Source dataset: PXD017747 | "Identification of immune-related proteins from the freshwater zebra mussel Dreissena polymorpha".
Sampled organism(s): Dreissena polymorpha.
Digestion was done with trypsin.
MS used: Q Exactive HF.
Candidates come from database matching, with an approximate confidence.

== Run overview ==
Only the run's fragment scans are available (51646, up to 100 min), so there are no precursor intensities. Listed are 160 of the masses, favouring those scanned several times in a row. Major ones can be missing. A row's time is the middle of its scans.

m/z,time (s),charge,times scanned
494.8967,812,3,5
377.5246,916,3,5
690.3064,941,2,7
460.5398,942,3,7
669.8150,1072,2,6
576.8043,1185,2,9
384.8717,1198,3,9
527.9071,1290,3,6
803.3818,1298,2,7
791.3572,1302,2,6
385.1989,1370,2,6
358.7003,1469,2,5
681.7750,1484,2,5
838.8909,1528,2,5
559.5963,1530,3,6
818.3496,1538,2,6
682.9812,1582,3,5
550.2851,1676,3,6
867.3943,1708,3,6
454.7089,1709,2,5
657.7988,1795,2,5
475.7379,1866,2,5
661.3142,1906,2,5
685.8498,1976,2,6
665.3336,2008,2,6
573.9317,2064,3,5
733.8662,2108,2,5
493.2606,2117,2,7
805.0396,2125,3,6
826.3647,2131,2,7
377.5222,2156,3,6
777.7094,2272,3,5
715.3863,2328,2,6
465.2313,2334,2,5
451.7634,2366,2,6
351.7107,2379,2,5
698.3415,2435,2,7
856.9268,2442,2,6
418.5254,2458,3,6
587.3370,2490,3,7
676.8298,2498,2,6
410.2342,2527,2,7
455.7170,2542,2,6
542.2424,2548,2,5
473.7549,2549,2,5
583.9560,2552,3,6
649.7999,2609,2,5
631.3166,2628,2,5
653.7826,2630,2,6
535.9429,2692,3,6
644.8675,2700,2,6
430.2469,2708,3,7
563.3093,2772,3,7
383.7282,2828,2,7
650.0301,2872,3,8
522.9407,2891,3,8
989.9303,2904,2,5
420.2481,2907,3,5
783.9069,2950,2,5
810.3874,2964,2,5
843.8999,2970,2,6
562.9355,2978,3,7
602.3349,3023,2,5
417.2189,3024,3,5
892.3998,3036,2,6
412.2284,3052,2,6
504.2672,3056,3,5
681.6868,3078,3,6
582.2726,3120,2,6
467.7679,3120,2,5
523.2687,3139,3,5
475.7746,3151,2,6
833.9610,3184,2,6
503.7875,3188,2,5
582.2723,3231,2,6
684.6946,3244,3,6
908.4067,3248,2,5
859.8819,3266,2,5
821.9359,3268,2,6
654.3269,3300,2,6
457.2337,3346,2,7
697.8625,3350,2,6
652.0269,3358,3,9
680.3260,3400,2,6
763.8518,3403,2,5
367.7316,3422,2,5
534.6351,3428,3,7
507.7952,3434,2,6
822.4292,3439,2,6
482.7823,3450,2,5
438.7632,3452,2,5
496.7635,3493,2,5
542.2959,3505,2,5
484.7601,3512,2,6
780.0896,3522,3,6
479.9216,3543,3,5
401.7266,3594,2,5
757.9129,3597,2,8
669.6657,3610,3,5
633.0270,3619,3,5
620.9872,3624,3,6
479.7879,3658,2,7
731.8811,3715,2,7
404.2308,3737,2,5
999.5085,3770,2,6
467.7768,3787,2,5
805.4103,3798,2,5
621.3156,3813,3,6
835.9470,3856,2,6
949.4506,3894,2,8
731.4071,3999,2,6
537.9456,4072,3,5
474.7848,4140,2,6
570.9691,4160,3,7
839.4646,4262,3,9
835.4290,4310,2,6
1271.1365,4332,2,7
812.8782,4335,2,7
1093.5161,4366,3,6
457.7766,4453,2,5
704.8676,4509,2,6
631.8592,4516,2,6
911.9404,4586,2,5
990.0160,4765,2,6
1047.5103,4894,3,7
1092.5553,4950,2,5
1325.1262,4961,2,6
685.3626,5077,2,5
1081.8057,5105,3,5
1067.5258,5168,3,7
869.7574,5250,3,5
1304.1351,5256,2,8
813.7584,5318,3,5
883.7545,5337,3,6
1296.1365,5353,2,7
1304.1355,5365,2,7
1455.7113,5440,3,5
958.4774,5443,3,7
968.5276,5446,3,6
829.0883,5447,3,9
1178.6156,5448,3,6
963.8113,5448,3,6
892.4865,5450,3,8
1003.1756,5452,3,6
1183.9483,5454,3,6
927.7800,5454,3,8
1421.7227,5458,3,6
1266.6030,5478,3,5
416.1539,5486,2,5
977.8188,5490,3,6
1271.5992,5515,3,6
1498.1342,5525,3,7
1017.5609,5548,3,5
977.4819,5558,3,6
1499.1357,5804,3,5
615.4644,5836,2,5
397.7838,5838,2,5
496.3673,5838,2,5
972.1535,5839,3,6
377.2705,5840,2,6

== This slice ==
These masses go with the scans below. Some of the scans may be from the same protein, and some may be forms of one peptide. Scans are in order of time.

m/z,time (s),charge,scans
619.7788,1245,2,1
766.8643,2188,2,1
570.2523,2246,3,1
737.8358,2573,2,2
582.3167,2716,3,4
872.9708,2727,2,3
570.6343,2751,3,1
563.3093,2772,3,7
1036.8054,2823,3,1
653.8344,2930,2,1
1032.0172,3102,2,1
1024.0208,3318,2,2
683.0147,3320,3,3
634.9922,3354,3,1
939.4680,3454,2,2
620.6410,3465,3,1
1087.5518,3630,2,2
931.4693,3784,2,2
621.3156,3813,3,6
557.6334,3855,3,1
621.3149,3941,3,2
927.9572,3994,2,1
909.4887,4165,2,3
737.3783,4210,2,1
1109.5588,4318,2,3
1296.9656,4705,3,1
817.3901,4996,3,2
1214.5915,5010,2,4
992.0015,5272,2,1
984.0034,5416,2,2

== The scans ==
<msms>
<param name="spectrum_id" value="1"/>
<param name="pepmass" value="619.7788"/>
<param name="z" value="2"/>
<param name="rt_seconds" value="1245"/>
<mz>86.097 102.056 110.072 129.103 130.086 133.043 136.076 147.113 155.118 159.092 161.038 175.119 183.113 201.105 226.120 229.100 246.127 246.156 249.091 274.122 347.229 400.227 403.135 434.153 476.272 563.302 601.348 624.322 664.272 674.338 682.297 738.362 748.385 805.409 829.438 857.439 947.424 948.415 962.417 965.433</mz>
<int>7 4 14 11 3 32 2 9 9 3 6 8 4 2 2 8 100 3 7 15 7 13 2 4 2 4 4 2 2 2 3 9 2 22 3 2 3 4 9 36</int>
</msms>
Identified fragments: 147.11 [y1+] | 347.23 [y3+] | 476.27 [y4+] | 563.30 [y5+] | 748.39 [y7+] | 805.41 [y8+] | 965.43 [y9+] | 274.12 [b2+] | 434.15 [b3+] | 129.10 [y1-H2O+] | 130.09 [y1-NH3+] | 674.34 [y6-NH3+] | 947.42 [y9-H2O+] | 948.42 [y9-NH3+] | 133.04 [a1+] | 246.13 [a2+] | 86.10 [imm L/I] | 102.06 [imm E]
Best hit: C[Carbamidomethyl]LC[Carbamidomethyl]GGQSETVK
Confidence: secure
Other candidates: -

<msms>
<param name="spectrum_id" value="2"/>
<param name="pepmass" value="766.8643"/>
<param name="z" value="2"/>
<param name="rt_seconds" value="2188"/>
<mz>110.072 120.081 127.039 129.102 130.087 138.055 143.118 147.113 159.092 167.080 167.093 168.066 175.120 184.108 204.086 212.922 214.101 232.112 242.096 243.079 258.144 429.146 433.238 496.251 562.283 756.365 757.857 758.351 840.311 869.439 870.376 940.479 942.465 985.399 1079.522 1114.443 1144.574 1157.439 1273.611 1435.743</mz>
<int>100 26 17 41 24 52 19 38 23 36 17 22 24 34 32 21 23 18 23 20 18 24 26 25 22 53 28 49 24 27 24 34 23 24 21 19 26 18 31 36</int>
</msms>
Identified fragments: 147.11 [y1+] | 433.24 [y5+] | 562.28 [y6+] | 756.37 [y7+] | 869.44 [y8+] | 940.48 [y9+] | 1144.57 [y11+] | 1273.61 [y12+] | 129.10 [y1-H2O+] | 130.09 [y1-NH3+] | 258.14 [y3-NH3+] | 242.10 [b2-H2O+] | 243.08 [b2-NH3+] | 429.15 [b4-NH3+] | 232.11 [a2+] | 757.86 [precursor-H2O++] | 758.35 [precursor-NH3++] | 110.07 [imm H] | 120.08 [imm F]
Best hit: QMEGFALH[Carbamidomethyl]EGTGAK
Confidence: favoured
Other candidates: -

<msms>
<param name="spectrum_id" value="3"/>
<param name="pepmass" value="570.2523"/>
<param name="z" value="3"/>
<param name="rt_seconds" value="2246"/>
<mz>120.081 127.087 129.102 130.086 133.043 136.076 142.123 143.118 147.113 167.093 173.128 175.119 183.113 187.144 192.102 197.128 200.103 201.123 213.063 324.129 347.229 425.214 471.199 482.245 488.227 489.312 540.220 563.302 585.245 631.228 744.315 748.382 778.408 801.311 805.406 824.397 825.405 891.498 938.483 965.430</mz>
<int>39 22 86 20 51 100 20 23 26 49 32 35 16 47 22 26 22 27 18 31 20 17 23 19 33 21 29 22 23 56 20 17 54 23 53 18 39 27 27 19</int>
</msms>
Compared with scan 1, the neutral mass is about 470.19 Da heavier. Shared peaks include scan 1's y1+, y3+, y5+, y7+, y8+ and y9+. Shifted by that mass: that scan's b2+ to 744.32 (b5+ here).
Identified fragments: 147.11 [y1+] | 347.23 [y3+] | 563.30 [y5+] | 748.38 [y7+] | 805.41 [y8+] | 965.43 [y9+] | 324.13 [b2+] | 471.20 [b3+] | 631.23 [b4+] | 744.32 [b5+] | 129.10 [y1-H2O+] | 130.09 [y1-NH3+] | 167.09 [a1+] | 120.08 [imm F] | 133.04 [imm C(cam)]
Best hit: H[Carbamidomethyl]EFC[Carbamidomethyl]LC[Carbamidomethyl]GGQSETVK
Confidence: uncertain
Other candidates: [Carbamidomethyl]-HEFC[Carbamidomethyl]LC[Carbamidomethyl]GGQSETVK (outside chance); HE[Carbamidomethyl]FC[Carbamidomethyl]LC[Carbamidomethyl]GGQSETVK (outside chance)

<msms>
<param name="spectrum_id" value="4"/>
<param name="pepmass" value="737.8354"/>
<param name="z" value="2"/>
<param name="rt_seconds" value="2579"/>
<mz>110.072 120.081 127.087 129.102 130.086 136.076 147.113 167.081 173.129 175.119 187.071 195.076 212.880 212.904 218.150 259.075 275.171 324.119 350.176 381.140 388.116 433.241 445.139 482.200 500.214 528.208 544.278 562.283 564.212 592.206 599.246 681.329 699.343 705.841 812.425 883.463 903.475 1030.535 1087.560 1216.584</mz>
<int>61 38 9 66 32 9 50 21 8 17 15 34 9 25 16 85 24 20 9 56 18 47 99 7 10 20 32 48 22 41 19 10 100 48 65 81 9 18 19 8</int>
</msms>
Identified fragments: 147.11 [y1+] | 218.15 [y2+] | 275.17 [y3+] | 433.24 [y5+] | 562.28 [y6+] | 699.34 [y7+] | 350.18 [y7++] | 812.43 [y8+] | 883.46 [y9+] | 1030.54 [y10+] | 1087.56 [y11+] | 544.28 [y11++] | 1216.58 [y12+] | 259.08 [b2+] | 388.12 [b3+] | 445.14 [b4+] | 592.21 [b5+] | 129.10 [y1-H2O+] | 130.09 [y1-NH3+] | 681.33 [y7-H2O+] | 195.08 [b2-CH4SO+] | 324.12 [b3-CH4SO+] | 381.14 [b4-CH4SO+] | 528.21 [b5-CH4SO+] | 599.25 [b6-CH4SO+] | 564.21 [a5+] | 705.84 [precursor-CH4SO++] | 187.07 [internal EG] | 110.07 [imm H] | 120.08 [imm F]
Best hit: [Gln->pyro-Glu]-QM[Oxidation]EGFALHEGTGAK
Confidence: secure
Other candidates: -

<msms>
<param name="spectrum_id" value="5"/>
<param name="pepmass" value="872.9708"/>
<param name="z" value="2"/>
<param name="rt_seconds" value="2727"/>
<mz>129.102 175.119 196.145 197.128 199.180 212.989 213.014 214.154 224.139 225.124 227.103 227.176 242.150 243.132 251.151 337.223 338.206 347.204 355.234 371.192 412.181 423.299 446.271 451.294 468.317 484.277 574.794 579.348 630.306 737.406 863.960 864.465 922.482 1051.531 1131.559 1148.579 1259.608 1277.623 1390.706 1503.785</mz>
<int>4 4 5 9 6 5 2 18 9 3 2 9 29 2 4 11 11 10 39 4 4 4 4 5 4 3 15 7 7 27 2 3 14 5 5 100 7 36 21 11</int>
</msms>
Identified fragments: 175.12 [y1+] | 347.20 [y3+] | 446.27 [y4+] | 737.41 [y6+] | 922.48 [y8+] | 1051.53 [y9+] | 1148.58 [y10+] | 574.79 [y10++] | 1277.62 [y11+] | 1390.71 [y12+] | 1503.79 [y13+] | 242.15 [b2+] | 355.23 [b3+] | 468.32 [b4+] | 1131.56 [y10-NH3+] | 1259.61 [y11-H2O+] | 630.31 [y11-H2O++] | 224.14 [b2-H2O+] | 225.12 [b2-NH3+] | 337.22 [b3-H2O+] | 338.21 [b3-NH3+] | 451.29 [b4-NH3+] | 579.35 [b5-H2O+] | 214.15 [a2+] | 863.96 [precursor-H2O++] | 864.47 [precursor-NH3++] | 199.18 [internal LL-CO] | 227.10 [internal EP] | 227.18 [internal LL] | 243.13 [internal IE] | 412.18 [internal PEGQ]
Best hit: QLLIEPEGQPH[Carbamidomethyl]VATR
Confidence: favoured
Other candidates: -

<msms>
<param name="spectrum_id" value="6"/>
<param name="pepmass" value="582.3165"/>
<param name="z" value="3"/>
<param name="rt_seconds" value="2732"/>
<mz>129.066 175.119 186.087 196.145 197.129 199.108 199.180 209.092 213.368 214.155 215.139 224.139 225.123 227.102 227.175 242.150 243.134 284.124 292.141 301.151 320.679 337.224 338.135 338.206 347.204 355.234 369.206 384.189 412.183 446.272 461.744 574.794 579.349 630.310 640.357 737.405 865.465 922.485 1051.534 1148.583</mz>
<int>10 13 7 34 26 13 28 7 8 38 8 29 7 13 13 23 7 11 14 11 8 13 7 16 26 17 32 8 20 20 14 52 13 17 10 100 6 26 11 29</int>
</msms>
Identified fragments: 175.12 [y1+] | 347.20 [y3+] | 446.27 [y4+] | 640.36 [y5+] | 320.68 [y5++] | 737.41 [y6+] | 369.21 [y6++] | 865.47 [y7+] | 922.49 [y8+] | 461.74 [y8++] | 1051.53 [y9+] | 1148.58 [y10+] | 574.79 [y10++] | 242.15 [b2+] | 355.23 [b3+] | 630.31 [y11-H2O++] | 224.14 [b2-H2O+] | 225.12 [b2-NH3+] | 337.22 [b3-H2O+] | 338.21 [b3-NH3+] | 579.35 [b5-H2O+] | 214.16 [a2+] | 186.09 [internal GQ] | 199.11 [internal EP-CO] | 199.18 [internal LL-CO] | 209.09 [internal EP-H2O] | 215.14 [internal IE-CO] | 227.10 [internal EP] | 227.18 [internal LL] | 243.13 [internal IE] | 284.12 [internal PEG] | 292.14 [internal PH[Carbamidomethyl]] | 412.18 [internal PEGQ]
Best hit: QLLIEPEGQPH[Carbamidomethyl]VATR
Confidence: probable
Other candidates: -

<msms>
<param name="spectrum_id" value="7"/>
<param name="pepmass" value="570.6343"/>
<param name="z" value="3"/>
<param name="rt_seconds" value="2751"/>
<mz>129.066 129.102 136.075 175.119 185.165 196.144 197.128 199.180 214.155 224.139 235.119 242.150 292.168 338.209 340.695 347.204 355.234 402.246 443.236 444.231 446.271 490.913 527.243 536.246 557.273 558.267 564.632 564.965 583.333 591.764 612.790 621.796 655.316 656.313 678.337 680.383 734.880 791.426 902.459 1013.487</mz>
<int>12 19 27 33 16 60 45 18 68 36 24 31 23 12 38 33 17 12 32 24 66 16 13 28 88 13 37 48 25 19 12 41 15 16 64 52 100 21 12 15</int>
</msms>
Identified fragments: none made
Best hit: unidentified

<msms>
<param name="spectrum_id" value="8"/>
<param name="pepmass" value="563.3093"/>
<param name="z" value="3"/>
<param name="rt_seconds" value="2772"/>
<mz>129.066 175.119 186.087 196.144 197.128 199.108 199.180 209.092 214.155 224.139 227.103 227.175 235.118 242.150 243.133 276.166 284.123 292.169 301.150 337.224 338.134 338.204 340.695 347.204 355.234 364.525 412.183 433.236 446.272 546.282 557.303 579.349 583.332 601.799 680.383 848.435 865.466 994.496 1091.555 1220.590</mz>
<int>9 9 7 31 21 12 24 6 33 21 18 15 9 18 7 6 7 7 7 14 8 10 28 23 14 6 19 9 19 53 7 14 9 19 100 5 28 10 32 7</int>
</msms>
Relative to scan 6, this peptide measures about 57.02 Da lighter. Recurring here: scan 6's b2+, b3+, y1+, y3+ and y4+. Shifted by that mass, divided by the ion's charge: that scan's y5+ to 583.33, y5++ to 292.17, y6+ to 680.38, y6++ to 340.70, y8+ to 865.47.
Identified fragments: 175.12 [y1+] | 276.17 [y2+] | 347.20 [y3+] | 446.27 [y4+] | 583.33 [y5+] | 292.17 [y5++] | 680.38 [y6+] | 340.70 [y6++] | 865.47 [y8+] | 433.24 [y8++] | 1091.56 [y10+] | 546.28 [y10++] | 1220.59 [y11+] | 242.15 [b2+] | 355.23 [b3+] | 848.44 [y8-NH3+] | 601.80 [y11-H2O++] | 224.14 [b2-H2O+] | 337.22 [b3-H2O+] | 338.20 [b3-NH3+] | 579.35 [b5-H2O+] | 214.16 [a2+] | 557.30 [precursor-H2O+++] | 186.09 [internal GQ] | 199.11 [internal EP-CO] | 199.18 [internal LL-CO] | 209.09 [internal EP-H2O] | 227.10 [internal EP] | 227.18 [internal LL] | 235.12 [internal PH] | 243.13 [internal IE] | 284.12 [internal PEG] | 412.18 [internal PEGQ]
Best hit: QLLIEPEGQPHVATR
Confidence: secure
Other candidates: -

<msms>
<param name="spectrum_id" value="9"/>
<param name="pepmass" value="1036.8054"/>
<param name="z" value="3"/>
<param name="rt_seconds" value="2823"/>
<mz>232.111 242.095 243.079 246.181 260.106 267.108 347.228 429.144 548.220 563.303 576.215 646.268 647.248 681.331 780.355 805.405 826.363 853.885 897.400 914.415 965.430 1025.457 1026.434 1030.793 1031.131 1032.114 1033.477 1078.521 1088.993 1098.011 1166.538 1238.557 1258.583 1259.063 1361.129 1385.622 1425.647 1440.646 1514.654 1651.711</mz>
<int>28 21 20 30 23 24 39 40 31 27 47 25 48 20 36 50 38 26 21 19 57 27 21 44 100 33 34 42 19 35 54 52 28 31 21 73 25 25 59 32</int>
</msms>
Against scan 1, this peptide measures about 1869.85 Da heavier. The peaks in common include that scan's y3+, y5+, y8+ and y9+.
Identified fragments: 246.18 [y2+] | 347.23 [y3+] | 563.30 [y5+] | 805.41 [y8+] | 965.43 [y9+] | 1078.52 [y10+] | 1238.56 [y11+] | 1385.62 [y12+] | 1514.65 [y13+] | 1651.71 [y14+] | 826.36 [y14++] | 1033.48 [y19++] | 1098.01 [y20++] | 1166.54 [y21++] | 1258.58 [y23++] | 260.11 [b2+] | 914.42 [b8+] | 1088.99 [y20-H2O++] | 242.10 [b2-H2O+] | 243.08 [b2-NH3+] | 429.14 [b4-NH3+] | 576.22 [b5-NH3+] | 646.27 [b6-H2O+] | 647.25 [b6-NH3+] | 897.40 [b8-NH3+] | 1025.46 [b9-H2O+] | 1026.43 [b9-NH3+] | 1440.65 [b14-NH3+] | 853.89 [b16-NH3++] | 232.11 [a2+] | 1030.79 [precursor-H2O+++] | 1031.13 [precursor-NH3+++] | 267.11 [internal HE]
Best hit: QMEGFALHEGTGAKHEFC[Carbamidomethyl]LC[Carbamidomethyl]GGQSETVK
Confidence: secure
Other candidates: -

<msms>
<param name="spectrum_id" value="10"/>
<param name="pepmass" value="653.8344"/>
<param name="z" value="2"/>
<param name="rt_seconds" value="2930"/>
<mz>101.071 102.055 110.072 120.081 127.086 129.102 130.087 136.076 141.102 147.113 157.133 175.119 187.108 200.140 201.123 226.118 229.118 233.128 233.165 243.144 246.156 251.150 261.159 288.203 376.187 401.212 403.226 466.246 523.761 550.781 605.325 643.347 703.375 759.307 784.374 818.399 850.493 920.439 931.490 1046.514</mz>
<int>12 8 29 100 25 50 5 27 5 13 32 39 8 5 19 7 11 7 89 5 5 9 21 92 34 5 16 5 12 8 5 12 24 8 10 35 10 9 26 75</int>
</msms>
Identified fragments: 175.12 [y1+] | 288.20 [y2+] | 403.23 [y3+] | 703.38 [y5+] | 818.40 [y6+] | 931.49 [y7+] | 466.25 [y7++] | 1046.51 [y8+] | 523.76 [y8++] | 261.16 [b2+] | 376.19 [b3+] | 233.17 [a2+] | 201.12 [internal ID-CO] | 229.12 [internal ID] | 120.08 [imm F]
Best hit: FIDIDK[Carbamidomethyl]DDLR
Confidence: favoured
Other candidates: FIDIDKD[Carbamidomethyl]DLR (outside chance)

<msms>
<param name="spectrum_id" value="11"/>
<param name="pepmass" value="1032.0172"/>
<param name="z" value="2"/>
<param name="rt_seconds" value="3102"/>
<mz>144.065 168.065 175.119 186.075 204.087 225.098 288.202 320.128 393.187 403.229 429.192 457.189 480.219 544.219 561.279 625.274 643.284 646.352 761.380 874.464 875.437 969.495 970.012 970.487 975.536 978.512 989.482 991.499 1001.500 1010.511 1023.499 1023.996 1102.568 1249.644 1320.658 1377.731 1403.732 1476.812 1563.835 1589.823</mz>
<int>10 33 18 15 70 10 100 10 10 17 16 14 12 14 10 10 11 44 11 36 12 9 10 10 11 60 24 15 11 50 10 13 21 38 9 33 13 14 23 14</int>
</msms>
Identified fragments: 175.12 [y1+] | 288.20 [y2+] | 403.23 [y3+] | 646.35 [y5+] | 761.38 [y6+] | 874.46 [y7+] | 989.48 [y8+] | 1102.57 [y9+] | 1249.64 [y10+] | 320.13 [b3+] | 457.19 [b4+] | 544.22 [b5+] | 643.28 [b6+] | 1403.73 [y11-NH3+] | 1589.82 [y13-NH3+] | 393.19 [b4-CH4SO+] | 480.22 [b5-CH4SO+] | 625.27 [b6-H2O+] | 429.19 [a4+] | 1023.50 [precursor-NH3++] | 225.10 [internal HS] | 1024.00 [precursor-NH3++ iso1]
Best hit: TM[Oxidation]AHSVK[Carbamyl]FIDIDKDDLR
Confidence: probable
Other candidates: -

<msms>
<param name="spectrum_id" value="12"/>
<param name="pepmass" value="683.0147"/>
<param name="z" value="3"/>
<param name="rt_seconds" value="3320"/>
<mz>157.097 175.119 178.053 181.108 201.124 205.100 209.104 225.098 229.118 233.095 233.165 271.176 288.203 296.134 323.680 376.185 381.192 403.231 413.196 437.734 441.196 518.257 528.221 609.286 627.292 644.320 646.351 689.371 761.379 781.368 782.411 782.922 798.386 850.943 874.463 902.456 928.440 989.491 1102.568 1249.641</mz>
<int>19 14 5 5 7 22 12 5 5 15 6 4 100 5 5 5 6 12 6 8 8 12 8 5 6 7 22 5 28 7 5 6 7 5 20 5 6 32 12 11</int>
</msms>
Identified fragments: none made
Best hit: no confident match

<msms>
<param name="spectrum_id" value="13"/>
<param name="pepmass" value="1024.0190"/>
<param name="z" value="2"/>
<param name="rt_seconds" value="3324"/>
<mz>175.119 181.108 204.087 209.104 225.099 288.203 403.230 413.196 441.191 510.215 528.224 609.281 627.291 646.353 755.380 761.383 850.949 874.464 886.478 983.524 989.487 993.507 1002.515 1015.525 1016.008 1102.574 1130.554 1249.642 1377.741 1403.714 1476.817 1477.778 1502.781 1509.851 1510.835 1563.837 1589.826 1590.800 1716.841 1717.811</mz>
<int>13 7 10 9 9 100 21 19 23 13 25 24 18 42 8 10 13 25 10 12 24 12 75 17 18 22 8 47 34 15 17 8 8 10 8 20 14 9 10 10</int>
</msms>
Identified fragments: none made
Best hit: no reliable match

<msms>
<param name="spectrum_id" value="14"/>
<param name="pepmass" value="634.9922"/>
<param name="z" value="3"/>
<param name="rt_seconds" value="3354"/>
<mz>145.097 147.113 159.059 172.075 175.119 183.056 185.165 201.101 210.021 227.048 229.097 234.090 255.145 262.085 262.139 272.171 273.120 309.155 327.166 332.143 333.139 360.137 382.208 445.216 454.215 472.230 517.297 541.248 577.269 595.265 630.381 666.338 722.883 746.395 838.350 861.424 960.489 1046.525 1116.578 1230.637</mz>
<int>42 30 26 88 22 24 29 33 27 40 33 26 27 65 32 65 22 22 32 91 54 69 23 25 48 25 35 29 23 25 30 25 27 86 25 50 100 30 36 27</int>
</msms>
Identified fragments: 147.11 [y1+] | 746.40 [y6+] | 861.42 [y7+] | 960.49 [y8+] | 1116.58 [y10+] | 666.34 [y12++] | 722.88 [y13++] | 360.14 [b2+] | 472.23 [y8-NH3++] | 332.14 [a2+] | 273.12 [internal TNG]
Best hit: [Acetyl]-MWVLTNGVVDSRPC[Carbamidomethyl]VK
Confidence: favoured
Other candidates: -

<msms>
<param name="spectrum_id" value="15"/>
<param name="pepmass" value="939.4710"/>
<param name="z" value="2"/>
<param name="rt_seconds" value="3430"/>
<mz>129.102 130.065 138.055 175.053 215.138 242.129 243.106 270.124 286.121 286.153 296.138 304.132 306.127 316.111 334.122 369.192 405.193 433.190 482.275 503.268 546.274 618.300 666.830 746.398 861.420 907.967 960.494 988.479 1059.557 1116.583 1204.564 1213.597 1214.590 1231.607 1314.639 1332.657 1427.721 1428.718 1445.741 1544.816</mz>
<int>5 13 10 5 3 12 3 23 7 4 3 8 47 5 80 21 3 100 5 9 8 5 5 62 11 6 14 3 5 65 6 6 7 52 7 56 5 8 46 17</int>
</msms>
Identified fragments: 503.27 [y4+] | 746.40 [y6+] | 861.42 [y7+] | 960.49 [y8+] | 1059.56 [y9+] | 1116.58 [y10+] | 1231.61 [y11+] | 1332.66 [y12+] | 666.83 [y12++] | 1445.74 [y13+] | 1544.82 [y14+] | 334.12 [b2+] | 433.19 [b3+] | 546.27 [b4+] | 129.10 [y1-H2O+] | 1213.60 [y11-H2O+] | 1214.59 [y11-NH3+] | 1314.64 [y12-H2O+] | 1427.72 [y13-H2O+] | 1428.72 [y13-NH3+] | 270.12 [b2-CH4SO+] | 316.11 [b2-H2O+] | 369.19 [b3-CH4SO+] | 482.28 [b4-CH4SO+] | 306.13 [a2+] | 405.19 [a3+] | 215.14 [internal LT] | 286.15 [internal WV]
Best hit: M[Oxidation]WVLTN[Deamidated]GVVDSRPC[Carbamidomethyl]VK
Confidence: probable
Other candidates: -

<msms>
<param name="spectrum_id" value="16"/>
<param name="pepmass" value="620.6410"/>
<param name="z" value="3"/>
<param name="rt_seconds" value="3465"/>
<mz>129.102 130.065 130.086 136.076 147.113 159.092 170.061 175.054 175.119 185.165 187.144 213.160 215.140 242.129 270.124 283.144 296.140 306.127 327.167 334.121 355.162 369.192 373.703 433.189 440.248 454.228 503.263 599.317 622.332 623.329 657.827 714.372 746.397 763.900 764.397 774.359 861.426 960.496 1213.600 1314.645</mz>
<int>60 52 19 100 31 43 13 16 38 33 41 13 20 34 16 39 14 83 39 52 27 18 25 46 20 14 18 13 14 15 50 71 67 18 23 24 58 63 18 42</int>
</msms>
Compared with scan 15, this peptide measures about 18.03 Da lighter. Shared peaks include scan 15's b2+, b3+, y4+, y6+, y7+ and y8+. Shifted by that mass, divided by the ion's charge: scan 15's y11+ to 1213.60, y12+ to 1314.65, y12++ to 657.83.
Identified fragments: 147.11 [y1+] | 503.26 [y4+] | 746.40 [y6+] | 373.70 [y6++] | 861.43 [y7+] | 960.50 [y8+] | 1213.60 [y11+] | 1314.65 [y12+] | 657.83 [y12++] | 714.37 [y13++] | 763.90 [y14++] | 334.12 [b2+] | 433.19 [b3+] | 129.10 [y1-H2O+] | 130.09 [y1-NH3+] | 270.12 [b2-CH4SO+] | 369.19 [b3-CH4SO+] | 306.13 [a2+] | 185.17 [internal VL-CO] | 187.14 [internal LT-CO] | 213.16 [internal VL] | 215.14 [internal LT] | 355.16 [internal TN[Ammonia-loss]GV] | 159.09 [imm W] | 764.40 [y14++ iso1]
Best hit: M[Oxidation]WVLTN[Ammonia-loss]GVVDSRPC[Carbamidomethyl]VK
Confidence: favoured
Other candidates: MW[Oxidation]VLTN[Ammonia-loss]GVVDSRPC[Carbamidomethyl]VK (outside chance)

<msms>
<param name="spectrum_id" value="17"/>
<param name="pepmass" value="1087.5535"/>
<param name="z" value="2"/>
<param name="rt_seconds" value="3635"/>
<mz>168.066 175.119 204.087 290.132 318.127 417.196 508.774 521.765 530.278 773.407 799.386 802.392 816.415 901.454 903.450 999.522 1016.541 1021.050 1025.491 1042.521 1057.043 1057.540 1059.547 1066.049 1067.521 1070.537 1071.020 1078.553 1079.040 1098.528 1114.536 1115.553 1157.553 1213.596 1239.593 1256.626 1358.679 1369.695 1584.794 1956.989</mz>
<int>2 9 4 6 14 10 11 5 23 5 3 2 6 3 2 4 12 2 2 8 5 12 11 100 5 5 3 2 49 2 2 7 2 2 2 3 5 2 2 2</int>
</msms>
Identified fragments: 175.12 [y1+] | 816.42 [y6+] | 1059.55 [y8+] | 318.13 [b2+] | 417.20 [b3+] | 530.28 [b4+] | 802.39 [b7+] | 901.45 [b8+] | 1115.55 [b10+] | 1358.68 [b12+] | 799.39 [y6-NH3+] | 1042.52 [y8-NH3+] | 1157.55 [y9-NH3+] | 1256.63 [y10-NH3+] | 1098.53 [b10-NH3+] | 290.13 [a2+] | 1078.55 [precursor-H2O++] | 1079.04 [precursor-NH3++]
Best hit: MWVLTNGVVDSRPC[Carbamidomethyl]VK[Carbamyl]NR
Confidence: uncertain
Other candidates: -

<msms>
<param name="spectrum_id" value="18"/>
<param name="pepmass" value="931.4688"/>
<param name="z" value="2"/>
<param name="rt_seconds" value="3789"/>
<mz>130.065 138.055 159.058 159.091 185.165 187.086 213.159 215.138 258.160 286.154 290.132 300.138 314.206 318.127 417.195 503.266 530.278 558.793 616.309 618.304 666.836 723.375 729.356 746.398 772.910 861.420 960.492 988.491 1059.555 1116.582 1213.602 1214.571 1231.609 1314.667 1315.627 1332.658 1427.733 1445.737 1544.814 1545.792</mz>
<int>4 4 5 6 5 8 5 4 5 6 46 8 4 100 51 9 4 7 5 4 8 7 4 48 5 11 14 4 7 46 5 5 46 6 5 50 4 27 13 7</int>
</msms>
Relative to scan 15, this peptide measures about 16.00 Da lighter. Recurring here: that scan's y8+, y9+, y10+, y11+, y12+, y12++, y13+ and y14+. Shifted by that mass: scan 15's b2+ to 318.13, b3+ to 417.20, b4+ to 530.28.
Identified fragments: 503.27 [y4+] | 746.40 [y6+] | 861.42 [y7+] | 960.49 [y8+] | 1059.56 [y9+] | 1116.58 [y10+] | 558.79 [y10++] | 1231.61 [y11+] | 616.31 [y11++] | 1332.66 [y12+] | 666.84 [y12++] | 1445.74 [y13+] | 723.38 [y13++] | 1544.81 [y14+] | 772.91 [y14++] | 318.13 [b2+] | 417.20 [b3+] | 530.28 [b4+] | 1213.60 [y11-H2O+] | 1214.57 [y11-NH3+] | 1315.63 [y12-NH3+] | 1427.73 [y13-H2O+] | 290.13 [a2+] | 185.17 [internal VL-CO] | 213.16 [internal VL] | 215.14 [internal LT] | 258.16 [internal WV-CO] | 286.15 [internal WV] | 314.21 [internal VLT] | 159.09 [imm W]
Best hit: MWVLTN[Deamidated]GVVDSRPC[Carbamidomethyl]VK
Confidence: secure
Other candidates: -

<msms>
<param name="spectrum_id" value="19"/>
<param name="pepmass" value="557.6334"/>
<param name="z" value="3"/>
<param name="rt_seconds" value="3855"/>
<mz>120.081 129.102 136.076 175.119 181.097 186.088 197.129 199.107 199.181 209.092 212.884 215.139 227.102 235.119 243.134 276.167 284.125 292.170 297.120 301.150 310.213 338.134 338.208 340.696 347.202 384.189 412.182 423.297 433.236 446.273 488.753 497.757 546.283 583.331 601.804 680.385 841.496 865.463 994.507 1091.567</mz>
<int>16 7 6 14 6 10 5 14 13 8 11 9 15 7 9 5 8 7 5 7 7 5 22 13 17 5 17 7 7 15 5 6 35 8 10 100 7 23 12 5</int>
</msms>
Compared with scan 8, the neutral mass is about 17.03 Da lighter. Shared peaks include that scan's y5+, y5++, y6+, y6++, y8+, y8++, y10+ and y10++. Shifted by that mass: that scan's b3+ to 338.21.
Identified fragments: 175.12 [y1+] | 276.17 [y2+] | 347.20 [y3+] | 446.27 [y4+] | 583.33 [y5+] | 292.17 [y5++] | 680.39 [y6+] | 340.70 [y6++] | 865.46 [y8+] | 433.24 [y8++] | 994.51 [y9+] | 497.76 [y9++] | 1091.57 [y10+] | 546.28 [y10++] | 338.21 [b3+] | 488.75 [y9-H2O++] | 601.80 [y11-H2O++] | 197.13 [a2+] | 310.21 [a3+] | 186.09 [internal GQ] | 199.11 [internal EP-CO] | 209.09 [internal EP-H2O] | 215.14 [internal IE-CO] | 227.10 [internal EP] | 235.12 [internal PH] | 243.13 [internal IE] | 284.13 [internal PEG] | 412.18 [internal PEGQ]
Best hit: [Gln->pyro-Glu]-QLLIEPEGQPHVATR
Confidence: secure
Other candidates: -

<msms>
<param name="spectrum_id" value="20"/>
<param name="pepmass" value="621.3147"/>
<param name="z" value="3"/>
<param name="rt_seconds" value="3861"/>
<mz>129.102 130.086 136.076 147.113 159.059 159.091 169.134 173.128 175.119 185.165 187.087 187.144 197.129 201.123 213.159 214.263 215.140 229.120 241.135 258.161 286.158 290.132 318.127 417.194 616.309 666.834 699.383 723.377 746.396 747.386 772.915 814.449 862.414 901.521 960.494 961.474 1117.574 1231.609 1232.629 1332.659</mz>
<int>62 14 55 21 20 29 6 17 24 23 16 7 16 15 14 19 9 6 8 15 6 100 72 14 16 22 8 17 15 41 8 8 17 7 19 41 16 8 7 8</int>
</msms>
Identified fragments: 147.11 [y1+] | 746.40 [y6+] | 960.49 [y8+] | 1231.61 [y11+] | 616.31 [y11++] | 1332.66 [y12+] | 666.83 [y12++] | 723.38 [y13++] | 772.92 [y14++] | 318.13 [b2+] | 417.19 [b3+] | 129.10 [y1-H2O+] | 130.09 [y1-NH3+] | 290.13 [a2+] | 185.17 [internal VL-CO] | 187.14 [internal LT-CO] | 197.13 [internal LT-H2O] | 213.16 [internal VL] | 215.14 [internal LT] | 258.16 [internal WV-CO] | 286.16 [internal WV] | 159.09 [imm W]
Best hit: MWVLTN[Deamidated]GVVDSRPC[Carbamidomethyl]VK
Confidence: outside chance
Other candidates: -

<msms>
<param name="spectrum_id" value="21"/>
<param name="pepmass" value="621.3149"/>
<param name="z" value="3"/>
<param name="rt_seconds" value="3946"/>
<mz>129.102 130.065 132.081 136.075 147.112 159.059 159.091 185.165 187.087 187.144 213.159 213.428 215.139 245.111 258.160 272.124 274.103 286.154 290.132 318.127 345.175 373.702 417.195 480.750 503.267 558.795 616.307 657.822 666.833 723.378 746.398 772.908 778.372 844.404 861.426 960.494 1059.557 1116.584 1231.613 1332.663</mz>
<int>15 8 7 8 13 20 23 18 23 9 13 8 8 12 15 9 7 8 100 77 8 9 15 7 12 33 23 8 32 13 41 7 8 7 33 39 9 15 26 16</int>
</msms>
The same neutral mass as scan 18, at another charge, but 3 min later. Recurring here: that scan's y10+, y10++, y11+, y11++, y12+, y12++, y13++ and y14++.
Identified fragments: 147.11 [y1+] | 503.27 [y4+] | 746.40 [y6+] | 373.70 [y6++] | 861.43 [y7+] | 960.49 [y8+] | 480.75 [y8++] | 1059.56 [y9+] | 1116.58 [y10+] | 558.80 [y10++] | 1231.61 [y11+] | 616.31 [y11++] | 1332.66 [y12+] | 666.83 [y12++] | 723.38 [y13++] | 772.91 [y14++] | 318.13 [b2+] | 417.20 [b3+] | 129.10 [y1-H2O+] | 844.40 [y7-NH3+] | 657.82 [y12-H2O++] | 290.13 [a2+] | 185.17 [internal VL-CO] | 187.14 [internal LT-CO] | 213.16 [internal VL] | 215.14 [internal LT] | 258.16 [internal WV-CO] | 272.12 [internal N[Deamidated]GV] | 274.10 [internal TN[Deamidated]G] | 286.15 [internal WV] | 159.09 [imm W]
Best hit: MWVLTN[Deamidated]GVVDSRPC[Carbamidomethyl]VK
Confidence: secure
Other candidates: -

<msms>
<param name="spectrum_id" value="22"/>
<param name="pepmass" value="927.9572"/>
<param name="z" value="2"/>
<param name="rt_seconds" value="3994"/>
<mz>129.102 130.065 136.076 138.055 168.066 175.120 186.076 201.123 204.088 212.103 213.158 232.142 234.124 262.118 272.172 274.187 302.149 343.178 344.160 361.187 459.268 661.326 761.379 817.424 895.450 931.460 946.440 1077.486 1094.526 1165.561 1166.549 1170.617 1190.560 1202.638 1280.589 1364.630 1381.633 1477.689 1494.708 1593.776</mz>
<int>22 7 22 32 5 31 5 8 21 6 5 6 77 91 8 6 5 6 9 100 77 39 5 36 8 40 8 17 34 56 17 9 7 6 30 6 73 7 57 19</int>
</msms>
Identified fragments: 175.12 [y1+] | 459.27 [y4+] | 661.33 [y6+] | 817.42 [y8+] | 931.46 [y9+] | 1094.53 [y10+] | 1165.56 [y11+] | 1280.59 [y12+] | 1381.63 [y13+] | 1494.71 [y14+] | 1593.78 [y15+] | 262.12 [b2+] | 361.19 [b3+] | 761.38 [b7+] | 1477.69 [y14-NH3+] | 343.18 [b3-H2O+] | 344.16 [b3-NH3+] | 234.12 [a2+] | 213.16 [internal VL] | 136.08 [imm Y]
Best hit: NFVLTDAYNGVSDGVQR
Confidence: secure
Other candidates: -

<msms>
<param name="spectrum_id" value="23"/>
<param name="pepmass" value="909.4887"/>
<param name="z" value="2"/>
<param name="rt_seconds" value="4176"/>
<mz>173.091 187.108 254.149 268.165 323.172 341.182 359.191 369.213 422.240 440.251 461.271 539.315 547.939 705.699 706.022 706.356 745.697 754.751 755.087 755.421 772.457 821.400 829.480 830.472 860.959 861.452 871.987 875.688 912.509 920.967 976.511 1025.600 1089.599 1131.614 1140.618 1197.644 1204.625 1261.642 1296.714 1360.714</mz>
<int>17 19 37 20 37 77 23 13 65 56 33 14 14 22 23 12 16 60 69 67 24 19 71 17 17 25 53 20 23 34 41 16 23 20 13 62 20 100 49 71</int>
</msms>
Identified fragments: 461.27 [y4+] | 772.46 [y7+] | 829.48 [y8+] | 976.51 [y9+] | 1089.60 [y10+] | 1204.63 [y11+] | 1261.64 [y12+] | 1360.71 [y13+] | 173.09 [b2+] | 359.19 [b4+] | 755.42 [y7-NH3+] | 912.51 [y9-CH4SO+] | 1025.60 [y10-CH4SO+] | 1140.62 [y11-CH4SO+] | 1197.64 [y12-CH4SO+] | 1296.71 [y13-CH4SO+] | 254.15 [b3-H2O+] | 341.18 [b4-H2O+] | 440.25 [b5-H2O+] | 539.32 [b6-H2O+] | 187.11 [internal VS] | 369.21 [internal GPTL]
Best hit: ATVSVVGDIM[Oxidation]GPTLSNLK
Confidence: secure
Other candidates: -

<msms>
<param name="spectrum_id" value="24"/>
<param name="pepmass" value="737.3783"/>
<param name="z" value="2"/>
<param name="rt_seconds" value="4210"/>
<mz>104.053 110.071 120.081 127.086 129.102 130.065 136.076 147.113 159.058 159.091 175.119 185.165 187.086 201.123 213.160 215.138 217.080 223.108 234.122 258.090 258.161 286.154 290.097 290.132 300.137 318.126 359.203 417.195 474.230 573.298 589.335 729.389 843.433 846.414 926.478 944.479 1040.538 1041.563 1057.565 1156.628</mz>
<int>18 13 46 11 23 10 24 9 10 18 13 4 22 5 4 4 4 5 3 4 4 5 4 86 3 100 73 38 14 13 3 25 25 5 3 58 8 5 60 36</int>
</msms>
Compared with scan 21, this peptide measures about 388.18 Da lighter. Shared peaks include scan 21's b2+ and b3+. Shifted by that mass: that scan's y11+ to 843.43 (y8+ here), y12+ to 944.48 (y9+ here).
Identified fragments: 359.20 [y3+] | 474.23 [y4+] | 573.30 [y5+] | 729.39 [y7+] | 843.43 [y8+] | 944.48 [y9+] | 1057.57 [y10+] | 1156.63 [y11+] | 318.13 [b2+] | 417.20 [b3+] | 1040.54 [y10-NH3+] | 290.13 [a2+] | 185.17 [internal VL-CO] | 213.16 [internal VL] | 215.14 [internal LT] | 258.16 [internal WV-CO] | 286.15 [internal WV] | 104.05 [imm M] | 159.09 [imm W]
Best hit: MWVLTNGVVDSRP
Confidence: secure
Other candidates: -

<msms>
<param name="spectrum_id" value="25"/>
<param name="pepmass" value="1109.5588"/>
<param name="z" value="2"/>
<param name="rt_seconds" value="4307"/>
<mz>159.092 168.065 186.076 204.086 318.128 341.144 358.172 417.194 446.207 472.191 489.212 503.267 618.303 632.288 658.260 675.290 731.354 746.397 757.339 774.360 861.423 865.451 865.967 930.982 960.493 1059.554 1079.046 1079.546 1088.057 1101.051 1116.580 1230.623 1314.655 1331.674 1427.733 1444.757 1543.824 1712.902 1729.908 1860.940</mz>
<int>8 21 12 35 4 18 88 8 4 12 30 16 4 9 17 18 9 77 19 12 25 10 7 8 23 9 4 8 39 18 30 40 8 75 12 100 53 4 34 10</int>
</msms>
Relative to scan 18, this peptide measures about 356.18 Da heavier. Shared peaks include that scan's y4+, y6+, y7+, y8+, y9+ and y10+.
Identified fragments: 503.27 [y4+] | 746.40 [y6+] | 861.42 [y7+] | 960.49 [y8+] | 1059.55 [y9+] | 1116.58 [y10+] | 1230.62 [y11+] | 1331.67 [y12+] | 1444.76 [y13+] | 1543.82 [y14+] | 1729.91 [y15+] | 865.45 [y15++] | 1860.94 [y16+] | 930.98 [y16++] | 358.17 [b3+] | 489.21 [b4+] | 675.29 [b5+] | 774.36 [b6+] | 1314.66 [y12-NH3+] | 1427.73 [y13-NH3+] | 341.14 [b3-NH3+] | 472.19 [b4-NH3+] | 658.26 [b5-NH3+] | 757.34 [b6-NH3+] | 1101.05 [precursor-NH3++] | 318.13 [internal MW] | 417.19 [internal MWV] | 159.09 [imm W]
Best hit: DAK[Carbamyl]MWVLTNGVVDSRPC[Carbamidomethyl]VK
Confidence: probable
Other candidates: -

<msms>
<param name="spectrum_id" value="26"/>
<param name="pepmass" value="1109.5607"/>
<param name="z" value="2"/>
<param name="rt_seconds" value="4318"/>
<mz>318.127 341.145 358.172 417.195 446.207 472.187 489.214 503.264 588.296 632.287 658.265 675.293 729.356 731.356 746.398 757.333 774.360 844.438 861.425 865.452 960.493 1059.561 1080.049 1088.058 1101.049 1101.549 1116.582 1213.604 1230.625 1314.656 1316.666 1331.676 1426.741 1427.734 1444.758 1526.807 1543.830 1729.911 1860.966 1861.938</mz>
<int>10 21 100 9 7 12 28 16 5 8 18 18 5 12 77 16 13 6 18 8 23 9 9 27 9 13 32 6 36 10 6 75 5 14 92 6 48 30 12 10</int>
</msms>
Same precursor as scan 25 and at about the same time. The peaks in common include that scan's y9+, y10+, y11+, y12+, y13+, y14+, y15+ and y15++.
Identified fragments: 503.26 [y4+] | 746.40 [y6+] | 861.43 [y7+] | 960.49 [y8+] | 1059.56 [y9+] | 1116.58 [y10+] | 1230.63 [y11+] | 1331.68 [y12+] | 1444.76 [y13+] | 1543.83 [y14+] | 1729.91 [y15+] | 865.45 [y15++] | 358.17 [b3+] | 489.21 [b4+] | 675.29 [b5+] | 774.36 [b6+] | 1213.60 [y11-NH3+] | 1314.66 [y12-NH3+] | 1426.74 [y13-H2O+] | 1427.73 [y13-NH3+] | 1526.81 [y14-NH3+] | 341.15 [b3-NH3+] | 472.19 [b4-NH3+] | 658.27 [b5-NH3+] | 757.33 [b6-NH3+] | 1101.05 [precursor-NH3++] | 318.13 [internal MW] | 417.20 [internal MWV] | 588.30 [internal K[Carbamyl]MWV] | 1101.55 [precursor-NH3++ iso1]
Best hit: DAK[Carbamyl]MWVLTNGVVDSRPC[Carbamidomethyl]VK
Confidence: favoured
Other candidates: [Carbamyl]-DAKMWVLTNGVVDSRPC[Carbamidomethyl]VK (outside chance)

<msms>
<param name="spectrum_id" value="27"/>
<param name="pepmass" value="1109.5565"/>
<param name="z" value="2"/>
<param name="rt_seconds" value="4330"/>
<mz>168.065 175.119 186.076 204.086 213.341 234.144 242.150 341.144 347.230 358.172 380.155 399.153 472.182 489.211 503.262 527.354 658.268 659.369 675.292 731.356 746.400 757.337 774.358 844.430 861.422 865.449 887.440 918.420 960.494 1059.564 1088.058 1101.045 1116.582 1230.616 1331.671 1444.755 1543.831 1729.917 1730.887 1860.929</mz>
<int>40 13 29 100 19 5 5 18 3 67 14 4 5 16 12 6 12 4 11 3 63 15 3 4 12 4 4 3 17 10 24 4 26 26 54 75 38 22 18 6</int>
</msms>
Same precursor as scan 25 and at about the same time. The peaks in common include that scan's y10+, y11+, y12+, y13+, y14+, y15+, y15++ and y16+.
Identified fragments: 503.26 [y4+] | 659.37 [y5+] | 746.40 [y6+] | 861.42 [y7+] | 960.49 [y8+] | 1059.56 [y9+] | 1116.58 [y10+] | 1230.62 [y11+] | 1331.67 [y12+] | 1444.76 [y13+] | 1543.83 [y14+] | 1729.92 [y15+] | 865.45 [y15++] | 1860.93 [y16+] | 358.17 [b3+] | 489.21 [b4+] | 675.29 [b5+] | 774.36 [b6+] | 887.44 [b7+] | 341.14 [b3-NH3+] | 472.18 [b4-NH3+] | 658.27 [b5-NH3+] | 757.34 [b6-NH3+] | 1101.05 [precursor-NH3++]
Best hit: DAK[Carbamyl]MWVLTNGVVDSRPC[Carbamidomethyl]VK
Confidence: probable
Other candidates: -

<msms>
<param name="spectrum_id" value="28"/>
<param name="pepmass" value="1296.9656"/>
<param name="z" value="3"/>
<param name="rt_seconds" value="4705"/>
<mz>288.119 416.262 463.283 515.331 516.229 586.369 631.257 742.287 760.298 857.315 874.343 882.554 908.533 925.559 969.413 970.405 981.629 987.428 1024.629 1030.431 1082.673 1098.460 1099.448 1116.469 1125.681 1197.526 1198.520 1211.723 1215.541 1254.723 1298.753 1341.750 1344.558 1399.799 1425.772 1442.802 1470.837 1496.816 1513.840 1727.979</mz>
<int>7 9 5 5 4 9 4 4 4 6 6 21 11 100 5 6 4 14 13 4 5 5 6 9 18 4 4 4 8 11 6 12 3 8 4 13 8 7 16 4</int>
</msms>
Identified fragments: none made
Best hit: not identified

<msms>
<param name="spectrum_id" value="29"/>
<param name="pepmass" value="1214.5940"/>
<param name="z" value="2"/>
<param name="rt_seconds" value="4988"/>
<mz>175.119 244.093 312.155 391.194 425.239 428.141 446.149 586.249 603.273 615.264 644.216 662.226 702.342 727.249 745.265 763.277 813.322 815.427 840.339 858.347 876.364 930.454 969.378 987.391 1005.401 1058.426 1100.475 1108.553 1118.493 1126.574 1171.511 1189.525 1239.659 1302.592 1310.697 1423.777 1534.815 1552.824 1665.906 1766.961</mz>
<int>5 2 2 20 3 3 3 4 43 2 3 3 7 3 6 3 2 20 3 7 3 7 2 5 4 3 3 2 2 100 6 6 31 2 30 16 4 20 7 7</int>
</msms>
Identified fragments: 175.12 [y1+] | 391.19 [y3+] | 603.27 [y5+] | 702.34 [y6+] | 815.43 [y7+] | 930.45 [y8+] | 1126.57 [y10+] | 1239.66 [y11+] | 1310.70 [y12+] | 1423.78 [y13+] | 1552.82 [y14+] | 1665.91 [y15+] | 1766.96 [y16+] | 244.09 [b3+] | 446.15 [b5+] | 662.23 [b7+] | 763.28 [b8+] | 876.36 [b9+] | 1005.40 [b10+] | 1118.49 [b11+] | 1189.53 [b12+] | 586.25 [y5-NH3+] | 1534.82 [y14-H2O+] | 428.14 [b5-H2O+] | 644.22 [b7-H2O+] | 745.27 [b8-H2O+] | 858.35 [b9-H2O+] | 987.39 [b10-H2O+] | 1100.48 [b11-H2O+] | 1171.51 [b12-H2O+] | 312.16 [internal PVD] | 425.24 [internal LPVD]
Best hit: GGESDSETIELALPVDLVPDSER
Confidence: secure
Other candidates: -

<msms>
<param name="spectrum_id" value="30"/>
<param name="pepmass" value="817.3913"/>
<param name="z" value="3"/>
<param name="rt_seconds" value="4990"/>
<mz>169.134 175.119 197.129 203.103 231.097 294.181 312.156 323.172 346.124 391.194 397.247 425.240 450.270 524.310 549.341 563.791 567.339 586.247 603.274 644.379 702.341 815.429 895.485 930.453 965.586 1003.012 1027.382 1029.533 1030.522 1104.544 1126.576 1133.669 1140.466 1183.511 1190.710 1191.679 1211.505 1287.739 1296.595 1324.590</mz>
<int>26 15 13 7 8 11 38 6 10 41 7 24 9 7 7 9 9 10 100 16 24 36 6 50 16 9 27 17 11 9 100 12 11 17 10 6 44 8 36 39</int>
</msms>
Relative to scan 29, this peptide measures about 21.98 Da heavier. Recurring here: that scan's y1+, y3+, y5+, y6+, y7+, y8+ and y10+. Moved by the same mass: that scan's b10+ to 1027.38, b11+ to 1140.47, b12+ to 1211.51.
Identified fragments: 175.12 [y1+] | 391.19 [y3+] | 603.27 [y5+] | 702.34 [y6+] | 815.43 [y7+] | 930.45 [y8+] | 1126.58 [y10+] | 563.79 [y10++] | 1003.01 [y18++] | 1027.38 [b10+] | 1140.47 [b11+] | 1211.51 [b12+] | 1324.59 [b13+] | 586.25 [y5-NH3+] | 1183.51 [a12+] | 1296.60 [a13+] | 169.13 [internal PV-CO] | 197.13 [internal PV] | 203.10 [internal ET-CO] | 231.10 [internal ET] | 312.16 [internal PVD] | 425.24 [internal LPVD] | 524.31 [internal PVDLV]
Best hit: GGESDSETIELALPVDLVPDSER plus a sodium ion in place of a proton (+21.982 Da), site not determined
Confidence: probable
Other candidates: -

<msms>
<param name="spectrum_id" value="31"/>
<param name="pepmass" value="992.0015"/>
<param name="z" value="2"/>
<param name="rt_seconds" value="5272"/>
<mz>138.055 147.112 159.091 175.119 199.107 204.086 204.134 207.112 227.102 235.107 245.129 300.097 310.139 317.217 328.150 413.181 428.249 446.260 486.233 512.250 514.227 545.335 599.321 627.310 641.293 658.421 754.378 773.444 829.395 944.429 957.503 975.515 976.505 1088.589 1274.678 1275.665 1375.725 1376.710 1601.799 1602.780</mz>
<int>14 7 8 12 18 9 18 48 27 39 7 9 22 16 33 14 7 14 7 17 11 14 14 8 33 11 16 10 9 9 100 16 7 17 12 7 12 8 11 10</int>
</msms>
Identified fragments: 147.11 [y1+] | 204.13 [y2+] | 317.22 [y3+] | 446.26 [y4+] | 545.34 [y5+] | 658.42 [y6+] | 773.44 [y7+] | 975.52 [y8+] | 1088.59 [y9+] | 1274.68 [y10+] | 1375.73 [y11+] | 1601.80 [y13+] | 235.11 [b2+] | 428.25 [y4-H2O+] | 957.50 [y8-H2O+] | 207.11 [a2+] | 199.11 [internal PE-CO] | 227.10 [internal PE] | 245.13 [internal FP] | 310.14 [internal PET-H2O] | 328.15 [internal PET] | 514.23 [internal PETW] | 627.31 [internal PETWL] | 159.09 [imm W]
Best hit: SFFPETWLW[Oxidation]DIVELGK
Confidence: probable
Other candidates: -

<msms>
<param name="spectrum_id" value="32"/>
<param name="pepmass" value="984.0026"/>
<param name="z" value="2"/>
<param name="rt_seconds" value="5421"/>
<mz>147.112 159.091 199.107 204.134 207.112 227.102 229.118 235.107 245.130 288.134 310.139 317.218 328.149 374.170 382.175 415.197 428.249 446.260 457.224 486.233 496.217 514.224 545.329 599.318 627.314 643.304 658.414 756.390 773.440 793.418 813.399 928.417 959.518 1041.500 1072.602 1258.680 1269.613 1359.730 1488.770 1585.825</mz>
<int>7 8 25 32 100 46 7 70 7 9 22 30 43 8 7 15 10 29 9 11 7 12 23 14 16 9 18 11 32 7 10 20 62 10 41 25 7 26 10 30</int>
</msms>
Compared with scan 31, the neutral mass is about 16.00 Da lighter. Recurring here: scan 31's b2+, y1+, y2+, y3+, y4+, y5+, y6+ and y7+. Moved by the same mass: that scan's y8+ to 959.52, y9+ to 1072.60, y10+ to 1258.68, y11+ to 1359.73, y13+ to 1585.83.
Identified fragments: 147.11 [y1+] | 204.13 [y2+] | 317.22 [y3+] | 446.26 [y4+] | 545.33 [y5+] | 658.41 [y6+] | 773.44 [y7+] | 959.52 [y8+] | 1072.60 [y9+] | 1258.68 [y10+] | 1359.73 [y11+] | 1488.77 [y12+] | 1585.83 [y13+] | 793.42 [y13++] | 235.11 [b2+] | 382.18 [b3+] | 428.25 [y4-H2O+] | 207.11 [a2+] | 199.11 [internal PE-CO] | 227.10 [internal PE] | 229.12 [internal DI] | 245.13 [internal FP] | 288.13 [internal TW] | 310.14 [internal PET-H2O] | 328.15 [internal PET] | 374.17 [internal FPE] | 415.20 [internal LWD] | 627.31 [internal PETWL] | 159.09 [imm W]
Best hit: SFFPETWLWDIVELGK
Confidence: secure
Other candidates: -

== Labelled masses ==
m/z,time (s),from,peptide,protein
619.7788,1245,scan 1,C[Carbamidomethyl]LC[Carbamidomethyl]GGQSETVK,Alpha-2-macroglobulin (A0A9D4K7I7)
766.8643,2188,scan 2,QMEGFALH[Carbamidomethyl]EGTGAK (uncertain),"Alpha-2-macroglobulin (A0A9D4K7I7), if the peptide is right"
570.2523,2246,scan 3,H[Carbamidomethyl]EFC[Carbamidomethyl]LC[Carbamidomethyl]GGQSETVK (uncertain),"Alpha-2-macroglobulin (A0A9D4K7I7), if the peptide is right"
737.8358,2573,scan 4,[Gln->pyro-Glu]-QM[Oxidation]EGFALHEGTGAK,Alpha-2-macroglobulin (A0A9D4K7I7)
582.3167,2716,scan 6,QLLIEPEGQPH[Carbamidomethyl]VATR,Alpha-2-macroglobulin (A0A9D4K7I7)
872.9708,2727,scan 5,QLLIEPEGQPH[Carbamidomethyl]VATR (uncertain),"Alpha-2-macroglobulin (A0A9D4K7I7), if the peptide is right"
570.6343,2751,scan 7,no label,-
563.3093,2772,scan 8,QLLIEPEGQPHVATR,Alpha-2-macroglobulin (A0A9D4K7I7)
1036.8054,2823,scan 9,QMEGFALHEGTGAKHEFC[Carbamidomethyl]LC[Carbamidomethyl]GGQSETVK,Alpha-2-macroglobulin (A0A9D4K7I7)
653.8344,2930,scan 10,FIDIDK[Carbamidomethyl]DDLR (uncertain),"Alpha-2-macroglobulin (A0A9D4K7I7), if the peptide is right"
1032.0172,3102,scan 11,TM[Oxidation]AHSVK[Carbamyl]FIDIDKDDLR,Alpha-2-macroglobulin (A0A9D4K7I7)
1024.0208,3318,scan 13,no label,-
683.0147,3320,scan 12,no label,-
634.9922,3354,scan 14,[Acetyl]-MWVLTNGVVDSRPC[Carbamidomethyl]VK (uncertain),"Alpha-2-macroglobulin (A0A9D4K7I7), if the peptide is right"
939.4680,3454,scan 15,M[Oxidation]WVLTN[Deamidated]GVVDSRPC[Carbamidomethyl]VK,Alpha-2-macroglobulin (A0A9D4K7I7)
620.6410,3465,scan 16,M[Oxidation]WVLTN[Ammonia-loss]GVVDSRPC[Carbamidomethyl]VK (uncertain),"Alpha-2-macroglobulin (A0A9D4K7I7), if the peptide is right"
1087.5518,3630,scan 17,MWVLTNGVVDSRPC[Carbamidomethyl]VK[Carbamyl]NR (only a guess),"Alpha-2-macroglobulin (A0A9D4K7I7), if the peptide is right"
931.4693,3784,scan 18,MWVLTN[Deamidated]GVVDSRPC[Carbamidomethyl]VK,Alpha-2-macroglobulin (A0A9D4K7I7)
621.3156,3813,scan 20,MWVLTN[Deamidated]GVVDSRPC[Carbamidomethyl]VK (only a guess),"Alpha-2-macroglobulin (A0A9D4K7I7), if the peptide is right"
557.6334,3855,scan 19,[Gln->pyro-Glu]-QLLIEPEGQPHVATR,Alpha-2-macroglobulin (A0A9D4K7I7)
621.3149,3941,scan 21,MWVLTN[Deamidated]GVVDSRPC[Carbamidomethyl]VK,Alpha-2-macroglobulin (A0A9D4K7I7)
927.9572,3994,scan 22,NFVLTDAYNGVSDGVQR,Alpha-2-macroglobulin (A0A9D4K7I7)
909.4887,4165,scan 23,ATVSVVGDIM[Oxidation]GPTLSNLK,Alpha-2-macroglobulin (A0A9D4K7I7)
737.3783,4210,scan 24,MWVLTNGVVDSRP,Alpha-2-macroglobulin (A0A9D4K7I7)
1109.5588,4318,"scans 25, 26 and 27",DAK[Carbamyl]MWVLTNGVVDSRPC[Carbamidomethyl]VK,Alpha-2-macroglobulin (A0A9D4K7I7)
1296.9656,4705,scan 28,no label,-
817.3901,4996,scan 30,"GGESDSETIELALPVDLVPDSER and a sodium ion in place of a proton (+21.982 Da), position not fixed by the fragments",Alpha-2-macroglobulin (A0A9D4K7I7)
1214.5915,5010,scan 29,GGESDSETIELALPVDLVPDSER,Alpha-2-macroglobulin (A0A9D4K7I7)
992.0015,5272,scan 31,SFFPETWLW[Oxidation]DIVELGK,Alpha-2-macroglobulin (A0A9D4K7I7)
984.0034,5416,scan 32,SFFPETWLWDIVELGK,Alpha-2-macroglobulin (A0A9D4K7I7)

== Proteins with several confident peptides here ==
- Scans 1, 4, 6, 8, 9, 11, 15, 18, 19, 21, 22, 23, 24, 25, 26, 27, 29, 30, 31 and 32: 12 peptides of Alpha-2-macroglobulin (DPMN_107739, A0A9D4K7I7). These scans cover residues 808-826, 877-892, 974-1001, 1029-1060, 1068-1108 and 1194-1210 of its 1786 residues. Scans 2, 3, 5, 10, 14, 16, 17 and 20 may belong here too.